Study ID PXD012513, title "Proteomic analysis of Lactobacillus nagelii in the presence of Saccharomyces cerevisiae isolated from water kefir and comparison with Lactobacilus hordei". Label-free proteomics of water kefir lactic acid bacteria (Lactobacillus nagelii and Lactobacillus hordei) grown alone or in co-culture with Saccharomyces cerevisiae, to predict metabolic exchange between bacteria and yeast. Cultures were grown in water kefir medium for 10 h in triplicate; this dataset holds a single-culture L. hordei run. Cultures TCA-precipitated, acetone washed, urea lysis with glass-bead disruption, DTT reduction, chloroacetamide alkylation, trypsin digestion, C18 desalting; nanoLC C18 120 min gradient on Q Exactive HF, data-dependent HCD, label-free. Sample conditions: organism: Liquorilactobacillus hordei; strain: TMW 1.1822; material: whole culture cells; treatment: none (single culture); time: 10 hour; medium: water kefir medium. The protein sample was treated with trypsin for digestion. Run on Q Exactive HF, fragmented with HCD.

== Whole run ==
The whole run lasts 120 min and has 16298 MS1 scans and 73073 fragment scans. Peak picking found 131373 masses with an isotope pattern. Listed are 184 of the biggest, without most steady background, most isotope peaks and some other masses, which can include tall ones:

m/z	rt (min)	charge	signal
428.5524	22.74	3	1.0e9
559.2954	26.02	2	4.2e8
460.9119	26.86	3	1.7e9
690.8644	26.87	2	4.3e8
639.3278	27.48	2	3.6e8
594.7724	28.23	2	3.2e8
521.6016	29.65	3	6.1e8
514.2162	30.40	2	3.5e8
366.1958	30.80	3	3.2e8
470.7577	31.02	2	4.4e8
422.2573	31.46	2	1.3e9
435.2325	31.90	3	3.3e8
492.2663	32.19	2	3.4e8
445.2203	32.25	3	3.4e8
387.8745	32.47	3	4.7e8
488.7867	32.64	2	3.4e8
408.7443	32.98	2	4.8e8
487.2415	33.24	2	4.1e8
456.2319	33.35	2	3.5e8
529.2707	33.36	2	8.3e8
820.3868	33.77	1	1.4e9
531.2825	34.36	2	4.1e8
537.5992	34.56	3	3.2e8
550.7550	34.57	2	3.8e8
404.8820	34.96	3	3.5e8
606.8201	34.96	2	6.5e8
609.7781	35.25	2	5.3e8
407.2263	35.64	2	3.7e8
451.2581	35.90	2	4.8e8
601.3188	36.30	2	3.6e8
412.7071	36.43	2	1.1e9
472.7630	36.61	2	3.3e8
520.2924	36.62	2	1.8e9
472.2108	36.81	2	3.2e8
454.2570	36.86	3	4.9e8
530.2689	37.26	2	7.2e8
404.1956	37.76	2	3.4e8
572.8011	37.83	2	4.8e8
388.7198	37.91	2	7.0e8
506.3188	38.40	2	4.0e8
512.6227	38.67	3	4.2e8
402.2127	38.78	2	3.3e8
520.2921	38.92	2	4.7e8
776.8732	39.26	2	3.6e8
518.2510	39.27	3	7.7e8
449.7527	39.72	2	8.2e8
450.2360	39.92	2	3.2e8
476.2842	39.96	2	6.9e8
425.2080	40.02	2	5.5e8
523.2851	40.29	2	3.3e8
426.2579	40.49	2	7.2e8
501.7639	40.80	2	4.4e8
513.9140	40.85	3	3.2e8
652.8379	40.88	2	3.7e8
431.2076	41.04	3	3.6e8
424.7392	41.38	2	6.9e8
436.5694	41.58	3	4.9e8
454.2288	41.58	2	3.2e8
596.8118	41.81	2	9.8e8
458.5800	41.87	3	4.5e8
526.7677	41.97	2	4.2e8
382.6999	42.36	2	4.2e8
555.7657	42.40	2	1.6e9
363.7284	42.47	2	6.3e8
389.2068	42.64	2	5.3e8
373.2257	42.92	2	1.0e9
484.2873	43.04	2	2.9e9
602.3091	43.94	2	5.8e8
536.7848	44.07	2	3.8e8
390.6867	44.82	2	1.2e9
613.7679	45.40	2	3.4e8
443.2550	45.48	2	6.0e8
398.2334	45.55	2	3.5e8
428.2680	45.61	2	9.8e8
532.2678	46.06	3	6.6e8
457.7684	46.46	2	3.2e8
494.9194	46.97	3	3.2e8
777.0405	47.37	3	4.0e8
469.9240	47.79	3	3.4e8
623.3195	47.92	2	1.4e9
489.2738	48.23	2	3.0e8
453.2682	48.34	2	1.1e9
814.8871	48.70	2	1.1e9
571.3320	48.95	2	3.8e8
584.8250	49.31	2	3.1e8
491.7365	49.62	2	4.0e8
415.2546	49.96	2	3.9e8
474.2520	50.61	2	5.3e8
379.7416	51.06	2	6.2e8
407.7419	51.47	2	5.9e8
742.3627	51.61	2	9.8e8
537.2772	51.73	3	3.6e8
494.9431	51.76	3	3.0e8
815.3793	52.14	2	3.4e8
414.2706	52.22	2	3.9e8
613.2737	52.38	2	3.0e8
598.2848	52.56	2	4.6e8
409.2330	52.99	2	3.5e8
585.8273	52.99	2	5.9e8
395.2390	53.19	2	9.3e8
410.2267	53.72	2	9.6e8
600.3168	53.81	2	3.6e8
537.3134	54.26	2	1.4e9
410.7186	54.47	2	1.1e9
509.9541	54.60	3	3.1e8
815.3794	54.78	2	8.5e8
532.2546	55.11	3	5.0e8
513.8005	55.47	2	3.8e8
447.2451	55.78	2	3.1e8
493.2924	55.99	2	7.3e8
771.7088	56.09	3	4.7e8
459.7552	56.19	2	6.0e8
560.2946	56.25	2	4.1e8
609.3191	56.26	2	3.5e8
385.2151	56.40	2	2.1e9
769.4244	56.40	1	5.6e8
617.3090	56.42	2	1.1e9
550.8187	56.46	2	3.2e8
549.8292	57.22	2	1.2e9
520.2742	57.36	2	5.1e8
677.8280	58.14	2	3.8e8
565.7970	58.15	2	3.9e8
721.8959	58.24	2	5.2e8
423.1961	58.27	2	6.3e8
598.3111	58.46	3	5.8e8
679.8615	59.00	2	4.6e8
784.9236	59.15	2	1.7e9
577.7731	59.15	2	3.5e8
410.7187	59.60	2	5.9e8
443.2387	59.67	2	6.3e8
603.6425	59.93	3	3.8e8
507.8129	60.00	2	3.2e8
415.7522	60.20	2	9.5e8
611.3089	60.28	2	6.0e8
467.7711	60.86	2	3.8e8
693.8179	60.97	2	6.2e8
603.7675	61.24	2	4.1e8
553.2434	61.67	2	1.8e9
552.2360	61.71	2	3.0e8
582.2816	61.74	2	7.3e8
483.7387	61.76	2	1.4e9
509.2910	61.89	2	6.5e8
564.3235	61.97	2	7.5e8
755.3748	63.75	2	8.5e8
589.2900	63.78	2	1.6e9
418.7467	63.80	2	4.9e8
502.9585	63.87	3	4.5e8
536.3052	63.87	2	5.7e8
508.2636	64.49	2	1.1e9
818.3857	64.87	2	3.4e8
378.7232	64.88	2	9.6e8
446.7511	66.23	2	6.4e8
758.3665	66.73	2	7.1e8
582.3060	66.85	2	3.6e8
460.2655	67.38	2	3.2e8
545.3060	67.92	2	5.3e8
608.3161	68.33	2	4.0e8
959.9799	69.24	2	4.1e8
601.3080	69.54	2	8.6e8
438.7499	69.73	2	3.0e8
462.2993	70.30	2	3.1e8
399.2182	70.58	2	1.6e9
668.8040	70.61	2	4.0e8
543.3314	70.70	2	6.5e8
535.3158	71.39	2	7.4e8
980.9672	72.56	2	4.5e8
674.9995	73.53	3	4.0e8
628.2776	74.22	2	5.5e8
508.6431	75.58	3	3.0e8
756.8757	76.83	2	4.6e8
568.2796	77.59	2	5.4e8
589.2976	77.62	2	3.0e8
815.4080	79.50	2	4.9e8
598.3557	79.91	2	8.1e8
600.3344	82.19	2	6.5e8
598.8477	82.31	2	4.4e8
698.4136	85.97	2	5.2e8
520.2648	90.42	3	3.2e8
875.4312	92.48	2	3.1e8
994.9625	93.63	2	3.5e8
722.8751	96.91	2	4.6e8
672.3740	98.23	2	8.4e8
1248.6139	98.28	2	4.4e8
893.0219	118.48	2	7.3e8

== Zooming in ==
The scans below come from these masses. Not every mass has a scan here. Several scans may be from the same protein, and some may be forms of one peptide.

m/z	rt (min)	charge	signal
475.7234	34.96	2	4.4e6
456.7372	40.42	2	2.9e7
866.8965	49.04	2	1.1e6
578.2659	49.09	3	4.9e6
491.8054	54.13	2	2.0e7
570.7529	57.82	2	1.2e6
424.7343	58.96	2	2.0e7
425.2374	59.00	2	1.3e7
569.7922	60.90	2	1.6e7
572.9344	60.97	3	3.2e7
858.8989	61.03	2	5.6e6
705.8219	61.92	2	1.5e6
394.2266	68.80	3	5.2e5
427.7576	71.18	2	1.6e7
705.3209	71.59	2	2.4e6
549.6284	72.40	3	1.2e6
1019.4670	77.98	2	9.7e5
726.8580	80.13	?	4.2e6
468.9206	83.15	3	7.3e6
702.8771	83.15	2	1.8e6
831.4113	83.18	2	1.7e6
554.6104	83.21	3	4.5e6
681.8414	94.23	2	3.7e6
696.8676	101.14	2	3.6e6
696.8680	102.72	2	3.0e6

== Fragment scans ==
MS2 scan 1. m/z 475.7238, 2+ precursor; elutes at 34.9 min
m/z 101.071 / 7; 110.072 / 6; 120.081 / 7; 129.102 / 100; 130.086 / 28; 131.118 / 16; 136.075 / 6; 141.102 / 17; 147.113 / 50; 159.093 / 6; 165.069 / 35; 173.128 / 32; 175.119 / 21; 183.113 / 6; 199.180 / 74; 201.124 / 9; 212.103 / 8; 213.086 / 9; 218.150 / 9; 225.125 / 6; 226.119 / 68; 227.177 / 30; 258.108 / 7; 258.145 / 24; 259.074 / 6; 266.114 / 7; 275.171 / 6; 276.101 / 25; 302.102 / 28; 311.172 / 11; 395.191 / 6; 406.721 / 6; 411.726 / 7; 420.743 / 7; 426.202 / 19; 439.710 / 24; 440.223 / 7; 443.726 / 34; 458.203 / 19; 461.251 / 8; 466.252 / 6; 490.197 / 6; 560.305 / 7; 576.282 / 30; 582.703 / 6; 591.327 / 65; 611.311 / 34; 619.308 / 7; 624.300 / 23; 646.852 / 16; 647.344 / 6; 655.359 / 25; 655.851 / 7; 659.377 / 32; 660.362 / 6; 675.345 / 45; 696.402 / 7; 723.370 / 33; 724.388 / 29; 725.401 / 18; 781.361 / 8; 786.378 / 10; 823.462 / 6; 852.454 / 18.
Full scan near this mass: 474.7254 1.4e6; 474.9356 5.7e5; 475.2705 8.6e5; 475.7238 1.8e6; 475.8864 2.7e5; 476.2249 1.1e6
Leading candidate: M[Oxidation]QVDWQK
Probability correct: 0.99
Could also be: none in contention
Protein: Dipeptidase PepV (BSQ49_08040, A0A3Q8CKJ9, Liquorilactobacillus hordei)
What each peak is: immonium Q (101.071), y1-H2O (129.102), y1-NH3 (130.086), y1 (147.113), immonium W (159.093), b2-CH4SO (212.103), y2-NH3 (258.145), b2-NH3 (259.074), y2 (275.171), b2 (276.101), b3-CH4SO (311.172), precursor-CH4SO++ (443.726), y3 (461.251), b4 (490.197), y4 (576.282), y5 (675.345), y6-NH3 (786.378)

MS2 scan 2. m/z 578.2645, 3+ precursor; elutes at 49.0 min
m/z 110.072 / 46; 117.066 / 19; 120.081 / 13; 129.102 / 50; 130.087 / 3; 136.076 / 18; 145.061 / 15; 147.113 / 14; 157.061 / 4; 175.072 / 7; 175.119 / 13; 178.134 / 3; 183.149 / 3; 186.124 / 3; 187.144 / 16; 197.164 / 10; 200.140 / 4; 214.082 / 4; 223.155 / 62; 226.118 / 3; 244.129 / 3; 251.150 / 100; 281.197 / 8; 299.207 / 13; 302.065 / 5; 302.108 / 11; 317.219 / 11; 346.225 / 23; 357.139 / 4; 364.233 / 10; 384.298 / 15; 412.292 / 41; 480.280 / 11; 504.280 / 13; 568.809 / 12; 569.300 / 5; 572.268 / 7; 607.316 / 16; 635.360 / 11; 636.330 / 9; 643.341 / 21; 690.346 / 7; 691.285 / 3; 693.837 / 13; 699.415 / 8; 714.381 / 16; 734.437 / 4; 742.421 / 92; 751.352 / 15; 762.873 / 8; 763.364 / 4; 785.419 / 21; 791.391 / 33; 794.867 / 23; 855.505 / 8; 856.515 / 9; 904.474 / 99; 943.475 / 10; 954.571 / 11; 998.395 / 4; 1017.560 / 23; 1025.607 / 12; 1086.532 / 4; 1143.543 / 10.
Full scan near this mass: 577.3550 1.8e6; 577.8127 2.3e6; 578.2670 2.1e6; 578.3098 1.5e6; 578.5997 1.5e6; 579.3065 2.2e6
Leading candidate: GSSDDKGPGM[Oxidation]AAYYGLK
Probability correct: 0.99
Could also be: none in contention
Protein: Dipeptidase PepV (BSQ49_08040, A0A3Q8CKJ9, Liquorilactobacillus hordei)
What each peak is: a2 (117.066), y1-H2O (129.102), y1-NH3 (130.087), immonium Y (136.076), b2 (145.061), y1 (147.113), b3-H2O (214.082), y3 (317.219), y4 (480.280), y11++ (572.268), y12++ (636.330), y5 (643.341), y13++ (693.837), y6 (714.381), y14++ (751.352), y15-CH4SO++ (762.873), y7 (785.419), y15++ (794.867), y10 (1086.532), y11 (1143.543)
Likely co-fragmented peptide: KAVIPAAGLGTR, charge 2, m/z 577.36; its peaks: y1 (175.119), b2 (200.140), b3 (299.207), b4 (412.292), y8 (742.421), y9 (855.505), y10 (954.571), y11 (1025.607)

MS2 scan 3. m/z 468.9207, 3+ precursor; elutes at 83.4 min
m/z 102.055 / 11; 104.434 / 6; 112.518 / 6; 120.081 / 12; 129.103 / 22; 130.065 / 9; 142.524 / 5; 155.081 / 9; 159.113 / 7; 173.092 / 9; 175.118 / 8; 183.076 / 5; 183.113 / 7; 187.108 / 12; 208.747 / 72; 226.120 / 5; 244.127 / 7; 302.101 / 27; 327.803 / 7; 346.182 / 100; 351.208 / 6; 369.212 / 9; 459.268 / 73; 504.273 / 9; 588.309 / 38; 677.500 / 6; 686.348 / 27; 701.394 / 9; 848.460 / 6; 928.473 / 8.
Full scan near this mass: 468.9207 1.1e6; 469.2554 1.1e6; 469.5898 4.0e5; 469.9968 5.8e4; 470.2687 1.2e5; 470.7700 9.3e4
Leading candidate: EALDKFLEIGNR
Probability correct: 0.99
Could also be: none in contention
Protein: Dipeptidase PepV (BSQ49_08040, A0A3Q8CKJ9, Liquorilactobacillus hordei)
What each peak is: a1 (102.055), immonium F (120.081), a2 (173.092), y1 (175.118), b2-H2O (183.076), DK internal (244.127), y3 (346.182), y4 (459.268), y5 (588.309), b6-H2O (686.348), y6 (701.394), y7 (848.460), b8-H2O (928.473)

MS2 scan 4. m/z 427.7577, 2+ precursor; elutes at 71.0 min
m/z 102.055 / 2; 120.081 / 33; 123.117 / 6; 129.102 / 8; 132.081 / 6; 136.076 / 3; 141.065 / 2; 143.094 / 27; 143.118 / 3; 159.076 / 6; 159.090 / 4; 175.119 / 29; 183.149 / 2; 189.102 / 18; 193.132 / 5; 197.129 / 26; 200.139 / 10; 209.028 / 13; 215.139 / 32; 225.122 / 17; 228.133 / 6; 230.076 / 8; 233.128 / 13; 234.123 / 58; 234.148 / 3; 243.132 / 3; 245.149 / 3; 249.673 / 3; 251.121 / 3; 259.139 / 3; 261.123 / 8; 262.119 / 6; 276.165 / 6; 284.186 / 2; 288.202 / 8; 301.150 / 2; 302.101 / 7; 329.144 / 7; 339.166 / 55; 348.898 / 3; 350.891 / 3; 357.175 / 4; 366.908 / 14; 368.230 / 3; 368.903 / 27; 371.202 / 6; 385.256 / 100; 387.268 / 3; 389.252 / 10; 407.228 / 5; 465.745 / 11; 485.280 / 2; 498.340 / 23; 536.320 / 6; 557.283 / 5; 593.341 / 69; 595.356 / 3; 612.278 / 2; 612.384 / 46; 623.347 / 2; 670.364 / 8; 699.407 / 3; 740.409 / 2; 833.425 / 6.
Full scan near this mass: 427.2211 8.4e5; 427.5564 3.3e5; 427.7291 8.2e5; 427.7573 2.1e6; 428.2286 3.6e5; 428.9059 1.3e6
Leading candidate: ELNLPIR
Probability correct: 0.99
Could also be: none in contention
Protein: Dipeptidase PepV (BSQ49_08040, A0A3Q8CKJ9, Liquorilactobacillus hordei)
What each peak is: a1 (102.055), y1 (175.119), a2 (215.139), b2-H2O (225.122), b2 (243.132), y4++ (249.673), y2 (288.202), b3-H2O (339.166), b3 (357.175), y3-NH3 (368.230), y3 (385.256), y4 (498.340), y5-NH3 (595.356), y5 (612.384)

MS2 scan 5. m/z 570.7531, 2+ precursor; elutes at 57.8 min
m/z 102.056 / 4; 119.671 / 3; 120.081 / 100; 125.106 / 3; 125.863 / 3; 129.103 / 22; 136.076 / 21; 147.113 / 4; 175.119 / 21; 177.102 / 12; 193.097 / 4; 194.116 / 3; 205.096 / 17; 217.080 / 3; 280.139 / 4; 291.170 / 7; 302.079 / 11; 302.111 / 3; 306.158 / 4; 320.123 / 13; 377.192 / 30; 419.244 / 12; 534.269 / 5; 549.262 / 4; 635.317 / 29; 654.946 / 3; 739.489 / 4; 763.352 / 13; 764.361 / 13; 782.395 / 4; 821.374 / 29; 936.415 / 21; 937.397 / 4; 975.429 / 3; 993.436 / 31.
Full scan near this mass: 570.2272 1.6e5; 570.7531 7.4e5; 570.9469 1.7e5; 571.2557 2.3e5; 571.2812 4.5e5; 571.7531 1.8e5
Leading candidate: FGDGETDIMR
Probability correct: 0.99
Could also be: none in contention
Protein: Glucosyltransferase 3 (gtf3, A0A3Q8CXC5, Liquorilactobacillus hordei)
What each peak is: immonium E (102.056), immonium F (120.081), y1 (175.119), a2 (177.102), b2 (205.096), TD internal (217.080), b3-H2O (302.111), y2 (306.158), b3 (320.123), y3 (419.244), y4 (534.269), y5 (635.317), y6 (764.361), y7 (821.374), y8 (936.415), y9-H2O (975.429), y9 (993.436)

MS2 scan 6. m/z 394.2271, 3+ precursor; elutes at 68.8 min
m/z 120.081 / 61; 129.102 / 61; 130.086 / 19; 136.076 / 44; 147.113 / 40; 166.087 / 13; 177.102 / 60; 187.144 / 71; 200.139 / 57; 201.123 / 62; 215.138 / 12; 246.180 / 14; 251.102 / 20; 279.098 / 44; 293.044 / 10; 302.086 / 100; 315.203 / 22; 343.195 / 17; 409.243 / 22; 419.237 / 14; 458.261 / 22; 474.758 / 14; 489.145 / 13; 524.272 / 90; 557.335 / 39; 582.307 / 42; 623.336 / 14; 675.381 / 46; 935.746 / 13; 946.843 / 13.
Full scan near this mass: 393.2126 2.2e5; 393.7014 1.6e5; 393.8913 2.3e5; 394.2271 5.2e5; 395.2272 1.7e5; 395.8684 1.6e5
Leading candidate: unassigned

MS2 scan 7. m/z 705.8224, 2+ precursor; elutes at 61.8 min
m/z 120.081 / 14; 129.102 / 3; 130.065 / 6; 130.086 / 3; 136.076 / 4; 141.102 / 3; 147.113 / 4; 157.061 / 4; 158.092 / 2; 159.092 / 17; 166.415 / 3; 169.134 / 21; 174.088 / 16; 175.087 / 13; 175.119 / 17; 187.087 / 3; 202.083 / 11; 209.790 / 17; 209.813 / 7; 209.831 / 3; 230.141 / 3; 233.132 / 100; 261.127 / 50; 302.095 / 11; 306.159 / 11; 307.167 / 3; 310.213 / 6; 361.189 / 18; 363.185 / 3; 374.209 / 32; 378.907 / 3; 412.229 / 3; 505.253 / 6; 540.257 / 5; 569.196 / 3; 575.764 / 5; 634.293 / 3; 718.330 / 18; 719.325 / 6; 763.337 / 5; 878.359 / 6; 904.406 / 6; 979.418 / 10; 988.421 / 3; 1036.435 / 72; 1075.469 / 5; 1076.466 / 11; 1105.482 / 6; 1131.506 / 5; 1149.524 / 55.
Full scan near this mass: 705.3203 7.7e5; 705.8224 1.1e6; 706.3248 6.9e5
Leading candidate: M[Oxidation]IIGTDEESGWR with an M+1 precursor
Probability correct: 0.99
Could also be: none in contention
Protein: Dipeptidase PepV (BSQ49_08040, A0A3Q8CKJ9, Liquorilactobacillus hordei)
What each peak is: y1-NH3 (158.092), immonium W (159.092), y1 (175.119), a2 (233.132), b2 (261.127), b3-CH4SO (310.213), b3 (374.209), y4 (505.253), y5 (634.293), y6 (763.337), y7 (878.359), y8 (979.418), y9 (1036.435), y10-H2O (1131.506), y10 (1149.524)

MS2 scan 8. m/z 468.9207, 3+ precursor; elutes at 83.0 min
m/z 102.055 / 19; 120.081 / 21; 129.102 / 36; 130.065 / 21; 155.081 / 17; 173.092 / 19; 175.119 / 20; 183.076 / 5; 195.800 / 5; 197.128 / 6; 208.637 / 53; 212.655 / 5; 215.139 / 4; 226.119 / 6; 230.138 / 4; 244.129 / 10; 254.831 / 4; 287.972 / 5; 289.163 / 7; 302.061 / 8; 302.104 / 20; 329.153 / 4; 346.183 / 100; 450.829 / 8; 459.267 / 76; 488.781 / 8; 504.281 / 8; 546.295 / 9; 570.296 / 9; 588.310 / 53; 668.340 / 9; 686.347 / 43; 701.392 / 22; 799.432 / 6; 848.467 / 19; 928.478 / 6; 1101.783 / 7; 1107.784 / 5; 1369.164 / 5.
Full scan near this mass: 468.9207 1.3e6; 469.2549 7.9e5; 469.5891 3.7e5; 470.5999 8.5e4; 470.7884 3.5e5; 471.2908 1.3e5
Same precursor as scan 3 and at about the same time. Shared peaks include scan 3's y1, y3, y4, y5, y6 and y7.
Leading candidate: EALDKFLEIGNR
Probability correct: 0.99
Could also be: none in contention
Protein: Dipeptidase PepV (BSQ49_08040, A0A3Q8CKJ9, Liquorilactobacillus hordei)
What each peak is: a1 (102.055), immonium F (120.081), a2 (173.092), y1 (175.119), b2-H2O (183.076), y4++ (230.138), DK internal (244.129), y2 (289.163), y3-NH3 (329.153), y3 (346.183), y4 (459.267), y8++ (488.781), LDKF internal (504.281), y9++ (546.295), y5-H2O (570.296), y5 (588.310), b6-H2O (686.347), y6 (701.392), b7-H2O (799.432), y7 (848.467), b8-H2O (928.478)

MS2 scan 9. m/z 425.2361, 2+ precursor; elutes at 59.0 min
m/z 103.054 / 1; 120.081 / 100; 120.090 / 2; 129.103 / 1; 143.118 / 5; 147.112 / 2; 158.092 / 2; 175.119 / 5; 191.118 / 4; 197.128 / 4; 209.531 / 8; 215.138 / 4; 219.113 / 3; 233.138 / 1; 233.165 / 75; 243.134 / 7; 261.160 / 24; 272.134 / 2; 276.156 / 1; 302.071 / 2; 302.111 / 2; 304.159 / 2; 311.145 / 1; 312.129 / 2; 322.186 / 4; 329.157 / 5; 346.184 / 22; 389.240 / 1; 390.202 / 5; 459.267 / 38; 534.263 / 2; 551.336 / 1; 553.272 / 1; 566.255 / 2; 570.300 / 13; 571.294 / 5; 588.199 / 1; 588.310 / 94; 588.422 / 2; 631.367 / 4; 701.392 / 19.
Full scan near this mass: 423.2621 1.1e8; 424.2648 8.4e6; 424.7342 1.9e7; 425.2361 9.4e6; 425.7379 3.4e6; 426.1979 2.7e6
Leading candidate: FLEIGNR with an M+1 precursor
Probability correct: 0.99
Could also be: none in contention
Protein: Dipeptidase PepV (BSQ49_08040, A0A3Q8CKJ9, Liquorilactobacillus hordei)
What each peak is: immonium F (120.081), y1-NH3 (158.092), y1 (175.119), LE-CO internal (215.138), a2 (233.165), LE internal (243.134), b2 (261.160), y2-NH3 (272.134), y3-NH3 (329.157), y3 (346.184), b3 (390.202), y4 (459.267), y5-H2O (570.300), y5 (588.310), y6 (701.392)

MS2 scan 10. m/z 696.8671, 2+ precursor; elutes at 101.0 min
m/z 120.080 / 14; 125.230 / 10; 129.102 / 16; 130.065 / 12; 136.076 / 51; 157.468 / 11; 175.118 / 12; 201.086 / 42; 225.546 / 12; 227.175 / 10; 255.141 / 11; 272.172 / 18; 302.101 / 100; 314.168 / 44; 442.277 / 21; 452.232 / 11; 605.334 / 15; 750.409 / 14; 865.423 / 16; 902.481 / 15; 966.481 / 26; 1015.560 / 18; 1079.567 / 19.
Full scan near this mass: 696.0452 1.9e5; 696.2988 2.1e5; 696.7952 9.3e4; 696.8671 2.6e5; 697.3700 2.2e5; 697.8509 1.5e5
Leading candidate: EALLTDLTEM[Oxidation]LK
Probability correct: 0.90
Could also be: none in contention
Protein: Dipeptidase PepV (BSQ49_08040, A0A3Q8CKJ9, Liquorilactobacillus hordei)
What each peak is: y1-H2O (129.102), b2 (201.086), b3 (314.168), y6 (750.409), y7 (865.423), y8-CH4SO (902.481), y8 (966.481), y9-CH4SO (1015.560), y9 (1079.567)

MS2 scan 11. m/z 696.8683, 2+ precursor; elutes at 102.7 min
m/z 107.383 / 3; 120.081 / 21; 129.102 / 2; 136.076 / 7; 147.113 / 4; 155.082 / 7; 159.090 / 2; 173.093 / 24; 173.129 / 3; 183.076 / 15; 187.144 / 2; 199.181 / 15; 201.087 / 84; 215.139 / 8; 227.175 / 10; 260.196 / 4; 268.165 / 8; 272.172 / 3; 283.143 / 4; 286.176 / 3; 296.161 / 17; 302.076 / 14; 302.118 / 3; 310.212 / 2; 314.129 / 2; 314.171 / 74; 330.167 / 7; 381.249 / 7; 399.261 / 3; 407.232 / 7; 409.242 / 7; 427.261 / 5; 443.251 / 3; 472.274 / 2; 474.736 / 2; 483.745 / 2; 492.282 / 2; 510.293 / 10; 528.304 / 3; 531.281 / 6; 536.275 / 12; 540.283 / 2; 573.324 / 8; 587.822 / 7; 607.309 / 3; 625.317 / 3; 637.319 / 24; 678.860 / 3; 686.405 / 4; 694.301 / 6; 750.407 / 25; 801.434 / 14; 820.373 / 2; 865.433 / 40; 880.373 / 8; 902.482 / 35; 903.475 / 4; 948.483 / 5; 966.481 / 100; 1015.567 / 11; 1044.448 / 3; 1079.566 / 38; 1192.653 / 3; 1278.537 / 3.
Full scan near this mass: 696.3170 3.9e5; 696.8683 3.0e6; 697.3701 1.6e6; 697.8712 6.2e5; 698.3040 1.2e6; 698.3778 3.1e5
Same precursor as scan 10, but 2 min later. The peaks in common include that scan's b2, b3, y6, y7, y8 and y9.
Leading candidate: EALLTDLTEM[Oxidation]LK
Probability correct: 0.99
Could also be: none in contention
Protein: Dipeptidase PepV (BSQ49_08040, A0A3Q8CKJ9, Liquorilactobacillus hordei)
What each peak is: y1-H2O (129.102), y1 (147.113), a2 (173.093), b2-H2O (183.076), LT-CO internal (187.144), LL-CO internal (199.181), b2 (201.087), LT internal (215.139), LL internal (227.175), y2 (260.196), a3 (286.176), b3-H2O (296.161), b3 (314.171), LTD internal (330.167), ALLT internal (399.261), y3 (407.232), b4-H2O (409.242), LLTD internal (443.251), y4-CH4SO (472.274), y8-H2O++ (474.736), y8++ (483.745), b5-H2O (510.293), b5 (528.304), y9-H2O++ (531.281), y4 (536.275), y9++ (540.283), y5-CH4SO (573.324), y10-H2O++ (587.822), b6-H2O (625.317), y5 (637.319), y6-CH4SO (686.405), y6 (750.407), y7-CH4SO (801.434), y7 (865.433), y8-CH4SO (902.482), y8 (966.481), y9-CH4SO (1015.567), y9 (1079.566), y10 (1192.653)

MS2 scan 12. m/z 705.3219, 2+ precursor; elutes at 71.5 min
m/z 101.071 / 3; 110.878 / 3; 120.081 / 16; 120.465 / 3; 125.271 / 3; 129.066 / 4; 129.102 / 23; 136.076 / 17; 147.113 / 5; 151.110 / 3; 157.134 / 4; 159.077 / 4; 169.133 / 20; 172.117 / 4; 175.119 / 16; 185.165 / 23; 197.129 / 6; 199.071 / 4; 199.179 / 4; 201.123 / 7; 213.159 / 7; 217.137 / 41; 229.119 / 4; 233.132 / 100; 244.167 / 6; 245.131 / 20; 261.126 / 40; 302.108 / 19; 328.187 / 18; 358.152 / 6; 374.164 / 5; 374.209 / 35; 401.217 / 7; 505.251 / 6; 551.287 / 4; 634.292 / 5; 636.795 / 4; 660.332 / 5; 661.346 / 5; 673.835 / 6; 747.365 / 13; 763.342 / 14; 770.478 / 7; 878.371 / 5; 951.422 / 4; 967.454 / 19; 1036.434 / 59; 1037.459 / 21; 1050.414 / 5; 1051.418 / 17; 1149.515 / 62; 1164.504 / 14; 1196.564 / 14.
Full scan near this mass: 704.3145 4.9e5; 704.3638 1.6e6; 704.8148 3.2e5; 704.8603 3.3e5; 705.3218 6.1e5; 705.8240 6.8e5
Leading candidate: M[Oxidation]IIGTDEESGWR
Probability correct: 0.99
Could also be: none in contention
Protein: Dipeptidase PepV (BSQ49_08040, A0A3Q8CKJ9, Liquorilactobacillus hordei)
What each peak is: GT internal (159.077), y1 (175.119), b2-CH4SO (197.129), a2 (233.132), b2 (261.126), b3 (374.209), y4 (505.251), y5 (634.292), y6 (763.342), y7 (878.371), y9 (1036.434), y10 (1149.515)

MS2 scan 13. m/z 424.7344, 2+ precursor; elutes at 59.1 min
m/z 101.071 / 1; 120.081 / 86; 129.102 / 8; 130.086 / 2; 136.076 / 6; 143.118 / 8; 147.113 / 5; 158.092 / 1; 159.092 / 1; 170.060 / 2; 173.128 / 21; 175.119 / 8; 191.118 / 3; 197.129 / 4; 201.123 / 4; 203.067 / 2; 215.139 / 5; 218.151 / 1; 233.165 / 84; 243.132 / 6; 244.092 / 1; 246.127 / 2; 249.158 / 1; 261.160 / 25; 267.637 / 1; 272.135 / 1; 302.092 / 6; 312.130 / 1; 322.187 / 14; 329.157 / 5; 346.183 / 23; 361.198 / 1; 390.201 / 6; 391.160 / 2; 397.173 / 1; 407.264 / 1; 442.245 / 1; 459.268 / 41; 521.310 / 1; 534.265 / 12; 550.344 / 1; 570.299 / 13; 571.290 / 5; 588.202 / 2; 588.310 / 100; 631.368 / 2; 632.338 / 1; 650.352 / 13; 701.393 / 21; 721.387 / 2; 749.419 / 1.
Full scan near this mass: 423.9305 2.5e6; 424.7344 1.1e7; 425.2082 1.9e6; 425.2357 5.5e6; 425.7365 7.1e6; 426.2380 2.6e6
Against scan 3, the neutral mass is about 556.29 Da lighter. Shared peaks include scan 3's y1, y3, y4, y5 and y6.
Leading candidate: FLEIGNR
Probability correct: 0.99
Could also be: none in contention
Protein: Dipeptidase PepV (BSQ49_08040, A0A3Q8CKJ9, Liquorilactobacillus hordei)
What each peak is: immonium F (120.081), y1-NH3 (158.092), y1 (175.119), LE-CO internal (215.139), a2 (233.165), LE internal (243.132), b2 (261.160), y2-NH3 (272.135), y3-NH3 (329.157), y3 (346.183), b3 (390.201), y4-NH3 (442.245), y4 (459.268), y5-H2O (570.299), y5 (588.310), y6 (701.393)

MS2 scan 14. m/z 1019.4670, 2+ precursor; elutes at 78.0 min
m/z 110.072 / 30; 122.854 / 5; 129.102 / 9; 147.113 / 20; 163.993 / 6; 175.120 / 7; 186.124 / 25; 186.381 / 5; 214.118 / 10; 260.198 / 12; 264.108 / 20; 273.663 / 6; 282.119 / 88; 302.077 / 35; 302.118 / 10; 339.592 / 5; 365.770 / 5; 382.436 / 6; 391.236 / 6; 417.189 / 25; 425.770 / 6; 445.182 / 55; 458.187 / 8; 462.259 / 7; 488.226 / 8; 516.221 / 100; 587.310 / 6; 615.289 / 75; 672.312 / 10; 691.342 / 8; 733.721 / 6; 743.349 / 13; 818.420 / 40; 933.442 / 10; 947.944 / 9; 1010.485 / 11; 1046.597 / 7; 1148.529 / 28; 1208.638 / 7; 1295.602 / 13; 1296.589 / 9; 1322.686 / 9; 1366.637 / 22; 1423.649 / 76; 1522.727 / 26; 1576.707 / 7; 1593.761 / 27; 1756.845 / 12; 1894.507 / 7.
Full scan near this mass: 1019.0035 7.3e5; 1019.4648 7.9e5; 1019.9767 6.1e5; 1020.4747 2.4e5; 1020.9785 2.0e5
Leading candidate: no peptide assigned

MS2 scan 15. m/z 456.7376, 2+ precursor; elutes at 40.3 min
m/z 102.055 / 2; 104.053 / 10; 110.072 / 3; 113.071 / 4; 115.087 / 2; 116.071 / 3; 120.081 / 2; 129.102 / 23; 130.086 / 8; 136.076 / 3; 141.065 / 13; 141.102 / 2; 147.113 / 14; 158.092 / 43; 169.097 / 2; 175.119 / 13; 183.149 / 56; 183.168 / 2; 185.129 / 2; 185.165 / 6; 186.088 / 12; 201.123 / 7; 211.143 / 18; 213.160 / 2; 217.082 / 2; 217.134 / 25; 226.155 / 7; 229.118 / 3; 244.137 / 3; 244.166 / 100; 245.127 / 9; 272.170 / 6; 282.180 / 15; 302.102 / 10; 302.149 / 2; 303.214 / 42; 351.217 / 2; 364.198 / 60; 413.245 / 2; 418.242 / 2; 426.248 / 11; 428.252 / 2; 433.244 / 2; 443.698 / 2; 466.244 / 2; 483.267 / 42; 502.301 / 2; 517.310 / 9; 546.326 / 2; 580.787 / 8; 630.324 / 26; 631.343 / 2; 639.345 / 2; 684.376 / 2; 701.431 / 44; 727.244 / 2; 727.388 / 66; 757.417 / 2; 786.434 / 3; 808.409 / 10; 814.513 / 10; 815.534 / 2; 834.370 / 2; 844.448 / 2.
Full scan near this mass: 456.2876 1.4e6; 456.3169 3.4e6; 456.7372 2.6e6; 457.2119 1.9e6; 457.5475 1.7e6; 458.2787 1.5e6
Leading candidate: NAPFGPGPR
Probability correct: 0.99
Could also be: none in contention
Protein: Dipeptidase PepV (BSQ49_08040, A0A3Q8CKJ9, Liquorilactobacillus hordei)
What each peak is: immonium F (120.081), a2 (158.092), y1 (175.119), b2 (186.088), y2 (272.170), PFG internal (302.149), y7++ (364.198), y4 (426.248), y5-NH3 (466.244), y5 (483.267), y7 (727.388)

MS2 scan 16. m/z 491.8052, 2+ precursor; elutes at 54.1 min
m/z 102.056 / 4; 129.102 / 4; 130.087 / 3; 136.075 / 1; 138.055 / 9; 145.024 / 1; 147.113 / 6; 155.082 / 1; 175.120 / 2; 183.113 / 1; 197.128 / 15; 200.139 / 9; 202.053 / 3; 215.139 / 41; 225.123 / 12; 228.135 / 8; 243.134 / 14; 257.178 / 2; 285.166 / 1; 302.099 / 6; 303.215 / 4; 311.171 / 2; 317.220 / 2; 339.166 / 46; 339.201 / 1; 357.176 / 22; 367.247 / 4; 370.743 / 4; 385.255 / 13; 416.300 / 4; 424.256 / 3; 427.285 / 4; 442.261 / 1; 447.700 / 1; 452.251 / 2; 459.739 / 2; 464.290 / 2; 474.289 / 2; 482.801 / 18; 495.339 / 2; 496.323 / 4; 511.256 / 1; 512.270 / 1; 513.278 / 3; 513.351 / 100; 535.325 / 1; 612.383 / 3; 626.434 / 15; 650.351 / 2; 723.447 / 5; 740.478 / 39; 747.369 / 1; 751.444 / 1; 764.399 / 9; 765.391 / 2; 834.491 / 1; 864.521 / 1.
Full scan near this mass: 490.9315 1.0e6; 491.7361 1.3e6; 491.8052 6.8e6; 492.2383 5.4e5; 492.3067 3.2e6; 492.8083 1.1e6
Relative to scan 4, this peptide measures about 128.10 Da heavier. Shared peaks include that scan's b2 and b3. Moved by the same mass: scan 4's y1 to 303.215 (y2 here), y2 to 416.300 (y3 here), y3 to 513.351 (y4 here), y4 to 626.434 (y5 here), y5 to 740.478 (y6 here).
Leading candidate: ELNLPIRK
Probability correct: 0.99
Could also be: none in contention
Protein: Dipeptidase PepV (BSQ49_08040, A0A3Q8CKJ9, Liquorilactobacillus hordei)
What each peak is: a1 (102.056), y1-H2O (129.102), y1-NH3 (130.087), y1 (147.113), LN-CO internal (200.139), a2 (215.139), b2-H2O (225.123), LN internal (228.135), b2 (243.134), y4++ (257.178), y2 (303.215), b3-H2O (339.166), b3 (357.176), PIR internal (367.247), y6++ (370.743), y3 (416.300), y7++ (427.285), b4-H2O (452.251), precursor-H2O++ (482.801), y4-H2O (495.339), y4-NH3 (496.323), y4 (513.351), y5 (626.434), y6-NH3 (723.447), y6 (740.478)
Likely co-fragmented peptide: AM[Oxidation]NDAFGIK, charge 2, m/z 491.74; its peaks: y3 (317.220), y4 (464.290), y5 (535.325), y6 (650.351), y7 (764.399)

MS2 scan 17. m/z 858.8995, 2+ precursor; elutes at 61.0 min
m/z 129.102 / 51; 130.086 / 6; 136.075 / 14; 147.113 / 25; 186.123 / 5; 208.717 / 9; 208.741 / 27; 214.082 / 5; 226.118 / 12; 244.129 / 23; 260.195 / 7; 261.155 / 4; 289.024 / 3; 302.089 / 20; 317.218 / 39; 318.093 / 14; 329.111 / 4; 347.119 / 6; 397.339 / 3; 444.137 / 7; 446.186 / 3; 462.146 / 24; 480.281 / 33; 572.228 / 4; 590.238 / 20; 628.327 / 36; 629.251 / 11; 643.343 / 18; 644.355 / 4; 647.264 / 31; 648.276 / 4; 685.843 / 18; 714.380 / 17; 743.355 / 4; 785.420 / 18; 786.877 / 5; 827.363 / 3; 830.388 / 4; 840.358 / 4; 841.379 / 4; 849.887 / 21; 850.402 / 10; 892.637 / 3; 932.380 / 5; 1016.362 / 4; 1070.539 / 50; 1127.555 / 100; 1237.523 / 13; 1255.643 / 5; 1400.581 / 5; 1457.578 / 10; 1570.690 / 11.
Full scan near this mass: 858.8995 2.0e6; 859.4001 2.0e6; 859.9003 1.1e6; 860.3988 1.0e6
Relative to scan 2, the neutral mass is about 15.99 Da lighter. Shared peaks include that scan's y1, y3, y4, y5, y6 and y7. Shifted by that mass, divided by the ion's charge: that scan's y10 to 1070.539, y11 to 1127.555, y12++ to 628.327, y13++ to 685.843, y14++ to 743.355.
Leading candidate: GSSDDKGPGMAAYYGLK
Probability correct: 0.99
Could also be: none in contention
Protein: Dipeptidase PepV (BSQ49_08040, A0A3Q8CKJ9, Liquorilactobacillus hordei)
What each peak is: y1-H2O (129.102), y1-NH3 (130.086), immonium Y (136.075), y1 (147.113), KG internal (186.123), b3-H2O (214.082), DK internal (244.129), y2 (260.195), y3 (317.218), SDD internal (318.093), b4-H2O (329.111), b4 (347.119), b5-H2O (444.137), SDDK internal (446.186), b5 (462.146), y4 (480.281), b6-H2O (572.228), b6 (590.238), y12++ (628.327), b7-H2O (629.251), y5 (643.343), b7 (647.264), y13++ (685.843), y6 (714.380), y14++ (743.355), y7 (785.420), y15++ (786.877), y16++ (830.388), precursor-H2O++ (849.887), b10 (932.380), y10 (1070.539), y11 (1127.555), b13 (1237.523), y12 (1255.643), b14 (1400.581), b16 (1570.690)

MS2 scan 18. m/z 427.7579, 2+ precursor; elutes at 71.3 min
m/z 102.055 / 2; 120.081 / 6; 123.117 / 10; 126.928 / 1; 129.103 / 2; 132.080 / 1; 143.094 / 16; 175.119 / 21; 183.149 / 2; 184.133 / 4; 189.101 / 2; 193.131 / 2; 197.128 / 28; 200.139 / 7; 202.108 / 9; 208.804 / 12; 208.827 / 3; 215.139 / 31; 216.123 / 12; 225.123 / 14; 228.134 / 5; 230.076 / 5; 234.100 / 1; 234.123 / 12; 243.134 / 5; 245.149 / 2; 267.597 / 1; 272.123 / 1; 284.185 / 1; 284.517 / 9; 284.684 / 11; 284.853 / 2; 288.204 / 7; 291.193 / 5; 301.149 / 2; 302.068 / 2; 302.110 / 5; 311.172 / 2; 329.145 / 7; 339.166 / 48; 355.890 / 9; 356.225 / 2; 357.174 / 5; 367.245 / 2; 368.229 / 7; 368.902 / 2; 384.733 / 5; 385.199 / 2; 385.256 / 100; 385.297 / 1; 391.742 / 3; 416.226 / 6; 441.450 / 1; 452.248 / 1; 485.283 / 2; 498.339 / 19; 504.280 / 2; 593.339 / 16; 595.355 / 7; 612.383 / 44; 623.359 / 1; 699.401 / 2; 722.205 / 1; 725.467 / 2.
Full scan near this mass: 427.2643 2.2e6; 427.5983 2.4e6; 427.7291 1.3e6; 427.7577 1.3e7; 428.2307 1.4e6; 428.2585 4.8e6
The same precursor as scan 4 and at about the same time. Shared peaks include scan 4's b2, b3, y1, y2, y3, y4 and y5.
Leading candidate: ELNLPIR
Probability correct: 0.99
Could also be: none in contention
Protein: Dipeptidase PepV (BSQ49_08040, A0A3Q8CKJ9, Liquorilactobacillus hordei)
What each peak is: a1 (102.055), y1 (175.119), LN-CO internal (200.139), a2 (215.139), b2-H2O (225.123), LN internal (228.134), b2 (243.134), y2 (288.204), b3-H2O (339.166), b3 (357.174), y3-H2O (367.245), y3-NH3 (368.229), y3 (385.256), b4-H2O (452.248), y4 (498.339), y5-NH3 (595.355), y5 (612.383), y6 (725.467)

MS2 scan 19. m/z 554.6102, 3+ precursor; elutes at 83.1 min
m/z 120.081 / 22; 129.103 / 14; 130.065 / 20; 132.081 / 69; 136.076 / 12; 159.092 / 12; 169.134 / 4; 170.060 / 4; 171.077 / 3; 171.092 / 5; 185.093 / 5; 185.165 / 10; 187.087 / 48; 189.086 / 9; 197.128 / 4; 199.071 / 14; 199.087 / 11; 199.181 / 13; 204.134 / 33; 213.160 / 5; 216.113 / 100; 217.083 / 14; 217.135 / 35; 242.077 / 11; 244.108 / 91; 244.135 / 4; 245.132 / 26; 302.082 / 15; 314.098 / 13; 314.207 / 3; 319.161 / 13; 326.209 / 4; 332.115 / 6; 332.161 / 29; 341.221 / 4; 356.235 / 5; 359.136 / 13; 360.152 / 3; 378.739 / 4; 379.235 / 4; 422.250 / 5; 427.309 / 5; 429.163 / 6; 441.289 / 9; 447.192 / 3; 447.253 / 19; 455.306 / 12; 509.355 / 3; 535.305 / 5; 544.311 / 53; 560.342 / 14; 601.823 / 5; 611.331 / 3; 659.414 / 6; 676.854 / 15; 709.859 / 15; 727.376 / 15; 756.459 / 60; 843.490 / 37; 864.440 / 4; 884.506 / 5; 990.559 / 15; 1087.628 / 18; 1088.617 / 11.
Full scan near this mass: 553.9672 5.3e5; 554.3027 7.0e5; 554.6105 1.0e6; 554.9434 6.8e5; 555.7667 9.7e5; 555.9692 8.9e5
Leading candidate: GWDTDPFSPVIKDGK
Probability correct: 0.99
Could also be: none in contention
Protein: Dipeptidase PepV (BSQ49_08040, A0A3Q8CKJ9, Liquorilactobacillus hordei)
What each peak is: immonium F (120.081), y1-H2O (129.103), immonium W (159.092), PV-CO internal (169.134), SP internal (185.093), VI-CO internal (185.165), DT-CO internal (189.086), PV internal (197.128), DT-H2O internal (199.071), y2 (204.134), VI internal (213.160), a2 (216.113), DT internal (217.083), b2 (244.108), y3 (319.161), PFS internal (332.161), b3 (359.136), DPF internal (360.152), y7++ (378.739), y8++ (422.250), DTDP internal (429.163), y4 (447.253), y10-H2O++ (535.305), y10++ (544.311), y5 (560.342), y11++ (601.823), y6 (659.414), y13++ (709.859), y7 (756.459), y8 (843.490), y9 (990.559), y10 (1087.628)

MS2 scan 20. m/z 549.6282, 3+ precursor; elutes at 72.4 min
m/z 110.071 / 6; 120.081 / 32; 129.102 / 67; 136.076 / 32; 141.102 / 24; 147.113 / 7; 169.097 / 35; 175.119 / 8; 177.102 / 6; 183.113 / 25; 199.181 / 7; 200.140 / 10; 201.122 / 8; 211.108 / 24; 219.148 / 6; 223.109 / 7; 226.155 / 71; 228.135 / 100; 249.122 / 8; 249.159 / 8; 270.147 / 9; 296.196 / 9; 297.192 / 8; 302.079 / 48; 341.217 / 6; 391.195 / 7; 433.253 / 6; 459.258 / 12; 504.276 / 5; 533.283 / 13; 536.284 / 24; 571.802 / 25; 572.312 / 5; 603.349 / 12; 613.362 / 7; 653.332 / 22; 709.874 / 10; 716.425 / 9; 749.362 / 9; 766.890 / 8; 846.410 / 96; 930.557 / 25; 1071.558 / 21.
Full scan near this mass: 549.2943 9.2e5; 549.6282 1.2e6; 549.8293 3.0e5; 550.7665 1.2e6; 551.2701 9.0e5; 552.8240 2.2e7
Leading candidate: LNLYAPKPTDFNPR with an M+1 precursor
Probability correct: 0.99
Could also be: none in contention
Protein: Glucosyltransferase 3 (gtf3, A0A3Q8CXC5, Liquorilactobacillus hordei)
What each peak is: immonium F (120.081), immonium Y (136.076), AP-CO internal (141.102), AP internal (169.097), y1 (175.119), a2 (200.140), b2-NH3 (211.108), PK internal (226.155), b2 (228.135), APK internal (297.192), b3 (341.217), NLY internal (391.195), b4 (504.276), y4 (533.283), y9++ (536.284), y10++ (571.802), y11++ (653.332), y12++ (709.874), y6 (749.362), y13++ (766.890), y7 (846.410), y9 (1071.558)

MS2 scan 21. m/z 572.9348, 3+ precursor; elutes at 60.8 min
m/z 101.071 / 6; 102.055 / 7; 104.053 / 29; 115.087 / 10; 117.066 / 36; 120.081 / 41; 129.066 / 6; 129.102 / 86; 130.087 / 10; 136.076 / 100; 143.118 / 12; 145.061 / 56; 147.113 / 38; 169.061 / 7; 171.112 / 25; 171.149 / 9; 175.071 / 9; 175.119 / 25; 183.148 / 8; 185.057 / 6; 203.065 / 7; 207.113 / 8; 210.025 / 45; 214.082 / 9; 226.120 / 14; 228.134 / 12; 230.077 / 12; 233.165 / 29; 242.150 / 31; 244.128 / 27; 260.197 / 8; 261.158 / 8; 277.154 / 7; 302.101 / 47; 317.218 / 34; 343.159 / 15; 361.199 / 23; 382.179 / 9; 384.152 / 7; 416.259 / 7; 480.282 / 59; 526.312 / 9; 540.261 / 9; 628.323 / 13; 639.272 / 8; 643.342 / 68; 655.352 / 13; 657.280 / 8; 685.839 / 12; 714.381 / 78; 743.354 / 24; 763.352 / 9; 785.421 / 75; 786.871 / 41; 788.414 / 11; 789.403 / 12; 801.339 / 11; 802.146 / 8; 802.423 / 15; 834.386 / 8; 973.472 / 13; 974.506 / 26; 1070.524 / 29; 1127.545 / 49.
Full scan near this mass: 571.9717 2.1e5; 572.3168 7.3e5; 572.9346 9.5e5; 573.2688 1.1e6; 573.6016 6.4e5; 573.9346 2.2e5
The same neutral mass as scan 17, at another charge and at about the same time. Recurring here: that scan's y6, y7, y10, y11, y12++, y13++, y14++ and y15++.
Leading candidate: GSSDDKGPGMAAYYGLK
Probability correct: 0.99
Could also be: none in contention
Protein: Dipeptidase PepV (BSQ49_08040, A0A3Q8CKJ9, Liquorilactobacillus hordei)
What each peak is: immonium M (104.053), a2 (117.066), y1-H2O (129.102), y1-NH3 (130.087), immonium Y (136.076), GL-CO internal (143.118), b2 (145.061), y1 (147.113), GL internal (171.112), SS internal (175.071), SD-H2O internal (185.057), SD internal (203.065), b3-H2O (214.082), DK internal (244.128), y2 (260.197), y3 (317.218), YYG internal (384.152), y4 (480.282), y12++ (628.323), y5 (643.342), y13++ (685.839), y6 (714.381), y14++ (743.354), y7 (785.421), y15++ (786.871), b9 (801.339), y9 (973.472), y10 (1070.524), y11 (1127.545)

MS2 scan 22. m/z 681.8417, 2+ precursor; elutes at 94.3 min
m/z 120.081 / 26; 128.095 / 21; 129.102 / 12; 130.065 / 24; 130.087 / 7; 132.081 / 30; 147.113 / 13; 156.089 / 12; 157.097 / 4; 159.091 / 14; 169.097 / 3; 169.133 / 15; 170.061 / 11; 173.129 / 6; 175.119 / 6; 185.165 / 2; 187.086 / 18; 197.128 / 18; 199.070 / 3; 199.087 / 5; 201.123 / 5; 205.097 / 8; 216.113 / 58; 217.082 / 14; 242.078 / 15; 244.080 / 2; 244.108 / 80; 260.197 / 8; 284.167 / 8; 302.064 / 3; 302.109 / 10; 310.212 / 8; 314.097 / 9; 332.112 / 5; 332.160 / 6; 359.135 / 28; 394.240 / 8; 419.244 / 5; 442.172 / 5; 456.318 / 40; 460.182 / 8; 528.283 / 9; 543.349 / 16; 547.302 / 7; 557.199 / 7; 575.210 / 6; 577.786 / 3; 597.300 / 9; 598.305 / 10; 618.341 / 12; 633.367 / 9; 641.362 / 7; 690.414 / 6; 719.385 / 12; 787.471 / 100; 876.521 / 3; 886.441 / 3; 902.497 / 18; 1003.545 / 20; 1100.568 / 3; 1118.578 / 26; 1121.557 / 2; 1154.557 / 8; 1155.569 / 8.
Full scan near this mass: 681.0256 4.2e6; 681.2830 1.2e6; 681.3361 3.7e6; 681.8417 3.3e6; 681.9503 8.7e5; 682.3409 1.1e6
Leading candidate: GWDTDPFSPVIK with an M+1 precursor
Probability correct: 0.99
Could also be: none in contention
Protein: Dipeptidase PepV (BSQ49_08040, A0A3Q8CKJ9, Liquorilactobacillus hordei)
What each peak is: immonium F (120.081), y1-H2O (129.102), y1-NH3 (130.087), y1 (147.113), immonium W (159.091), PV-CO internal (169.133), PV internal (197.128), DT-H2O internal (199.070), a2 (216.113), DT internal (217.082), b2 (244.108), y2 (260.197), PVI internal (310.212), DTD-H2O internal (314.097), DTD internal (332.112), PFS internal (332.160), b3 (359.135), y7++ (394.240), b4-H2O (442.172), y4 (456.318), b4 (460.182), PFSPV internal (528.283), y5 (543.349), b5-H2O (557.199), b5 (575.210), PFSPVI internal (641.362), y6 (690.414), y7 (787.471), y8 (902.497), y9 (1003.545), y10-H2O (1100.568), y10 (1118.578)

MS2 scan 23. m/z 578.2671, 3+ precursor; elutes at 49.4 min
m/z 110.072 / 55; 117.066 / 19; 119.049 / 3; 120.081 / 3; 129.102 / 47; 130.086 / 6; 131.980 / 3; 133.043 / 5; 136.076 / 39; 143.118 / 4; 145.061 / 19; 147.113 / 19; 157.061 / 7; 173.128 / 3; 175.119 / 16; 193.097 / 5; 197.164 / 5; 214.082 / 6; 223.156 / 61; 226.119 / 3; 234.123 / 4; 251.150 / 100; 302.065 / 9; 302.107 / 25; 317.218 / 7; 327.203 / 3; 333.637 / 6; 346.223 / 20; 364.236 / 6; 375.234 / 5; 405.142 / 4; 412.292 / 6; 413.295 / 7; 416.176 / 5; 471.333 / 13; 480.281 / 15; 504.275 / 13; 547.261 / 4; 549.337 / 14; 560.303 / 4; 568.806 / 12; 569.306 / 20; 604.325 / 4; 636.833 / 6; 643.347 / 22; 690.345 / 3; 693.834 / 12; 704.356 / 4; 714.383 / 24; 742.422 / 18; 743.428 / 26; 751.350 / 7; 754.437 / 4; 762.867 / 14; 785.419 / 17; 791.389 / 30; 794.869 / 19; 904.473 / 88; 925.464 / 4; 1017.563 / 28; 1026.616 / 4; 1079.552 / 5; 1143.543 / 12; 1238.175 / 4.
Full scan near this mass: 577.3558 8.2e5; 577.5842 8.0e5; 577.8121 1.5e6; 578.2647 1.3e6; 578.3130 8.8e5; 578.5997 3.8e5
Same precursor as scan 2 and at about the same time. Recurring here: scan 2's y4, y5, y6, y7, y11, y13++, y14++ and y15++.
Leading candidate: GSSDDKGPGM[Oxidation]AAYYGLK
Probability correct: 0.99
Could also be: none in contention
Protein: Dipeptidase PepV (BSQ49_08040, A0A3Q8CKJ9, Liquorilactobacillus hordei)
What each peak is: a2 (117.066), y1-H2O (129.102), y1-NH3 (130.086), immonium Y (136.076), b2 (145.061), y1 (147.113), b3-H2O (214.082), y3 (317.218), DDKG internal (416.176), y4 (480.281), y5 (643.347), y13++ (693.834), y6 (714.383), y14++ (751.350), y15-CH4SO++ (762.867), y7 (785.419), y15++ (794.869), y11-CH4SO (1079.552), y11 (1143.543)
Likely co-fragmented peptide: HLLTADEISR, charge 2, m/z 577.81; its peaks: y1 (175.119), b2 (251.150), b3 (364.236), y3 (375.234), y4 (504.275), y6 (690.345), y7 (791.389), y8 (904.473), y9 (1017.563)

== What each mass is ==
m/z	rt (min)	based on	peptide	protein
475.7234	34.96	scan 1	M[Oxidation]QVDWQK	Dipeptidase PepV (A0A3Q8CKJ9)
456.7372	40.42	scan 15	NAPFGPGPR	Dipeptidase PepV (A0A3Q8CKJ9)
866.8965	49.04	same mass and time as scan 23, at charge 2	GSSDDKGPGM[Oxidation]AAYYGLK	Dipeptidase PepV (A0A3Q8CKJ9)
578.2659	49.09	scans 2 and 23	GSSDDKGPGM[Oxidation]AAYYGLK	Dipeptidase PepV (A0A3Q8CKJ9)
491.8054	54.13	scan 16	ELNLPIRK	Dipeptidase PepV (A0A3Q8CKJ9)
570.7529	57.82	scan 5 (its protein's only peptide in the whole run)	FGDGETDIMR	gtf3 (rests on one peptide)
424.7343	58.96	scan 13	FLEIGNR	Dipeptidase PepV (A0A3Q8CKJ9)
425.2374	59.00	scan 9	FLEIGNR with an M+1 precursor	Dipeptidase PepV (A0A3Q8CKJ9)
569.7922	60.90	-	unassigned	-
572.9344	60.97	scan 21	GSSDDKGPGMAAYYGLK	Dipeptidase PepV (A0A3Q8CKJ9)
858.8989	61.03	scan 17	GSSDDKGPGMAAYYGLK	Dipeptidase PepV (A0A3Q8CKJ9)
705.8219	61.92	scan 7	M[Oxidation]IIGTDEESGWR with an M+1 precursor	Dipeptidase PepV (A0A3Q8CKJ9)
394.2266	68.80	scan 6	unassigned	-
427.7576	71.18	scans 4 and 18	ELNLPIR	Dipeptidase PepV (A0A3Q8CKJ9)
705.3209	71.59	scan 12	M[Oxidation]IIGTDEESGWR	Dipeptidase PepV (A0A3Q8CKJ9)
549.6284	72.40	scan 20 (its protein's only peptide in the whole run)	LNLYAPKPTDFNPR with an M+1 precursor	gtf3 (rests on one peptide)
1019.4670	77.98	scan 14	unassigned	-
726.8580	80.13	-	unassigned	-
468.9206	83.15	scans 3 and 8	EALDKFLEIGNR	Dipeptidase PepV (A0A3Q8CKJ9)
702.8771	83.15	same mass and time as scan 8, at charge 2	EALDKFLEIGNR	Dipeptidase PepV (A0A3Q8CKJ9)
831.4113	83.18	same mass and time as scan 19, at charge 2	GWDTDPFSPVIKDGK	Dipeptidase PepV (A0A3Q8CKJ9)
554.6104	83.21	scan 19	GWDTDPFSPVIKDGK	Dipeptidase PepV (A0A3Q8CKJ9)
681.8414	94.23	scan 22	GWDTDPFSPVIK with an M+1 precursor	Dipeptidase PepV (A0A3Q8CKJ9)
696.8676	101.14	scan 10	EALLTDLTEM[Oxidation]LK	Dipeptidase PepV (A0A3Q8CKJ9)
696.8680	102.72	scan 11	EALLTDLTEM[Oxidation]LK	Dipeptidase PepV (A0A3Q8CKJ9)

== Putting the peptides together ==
- Scans 1, 2, 3, 4, 7, 8, 9, 10, 11, 12, 13, 15, 16, 17, 18, 19, 21, 22 and 23: 11 peptides of Dipeptidase PepV (BSQ49_08040, A0A3Q8CKJ9, Liquorilactobacillus hordei). These scans cover residues 1-7, 14-25, 38-58, 96-110, 115-131, 135-142 and 146-157 of its 466 residues.
- Scans 5 and 20: 2 peptides of Glucosyltransferase 3 (gtf3, A0A3Q8CXC5, Liquorilactobacillus hordei). These scans cover residues 195-208 and 374-383 of its 617 residues.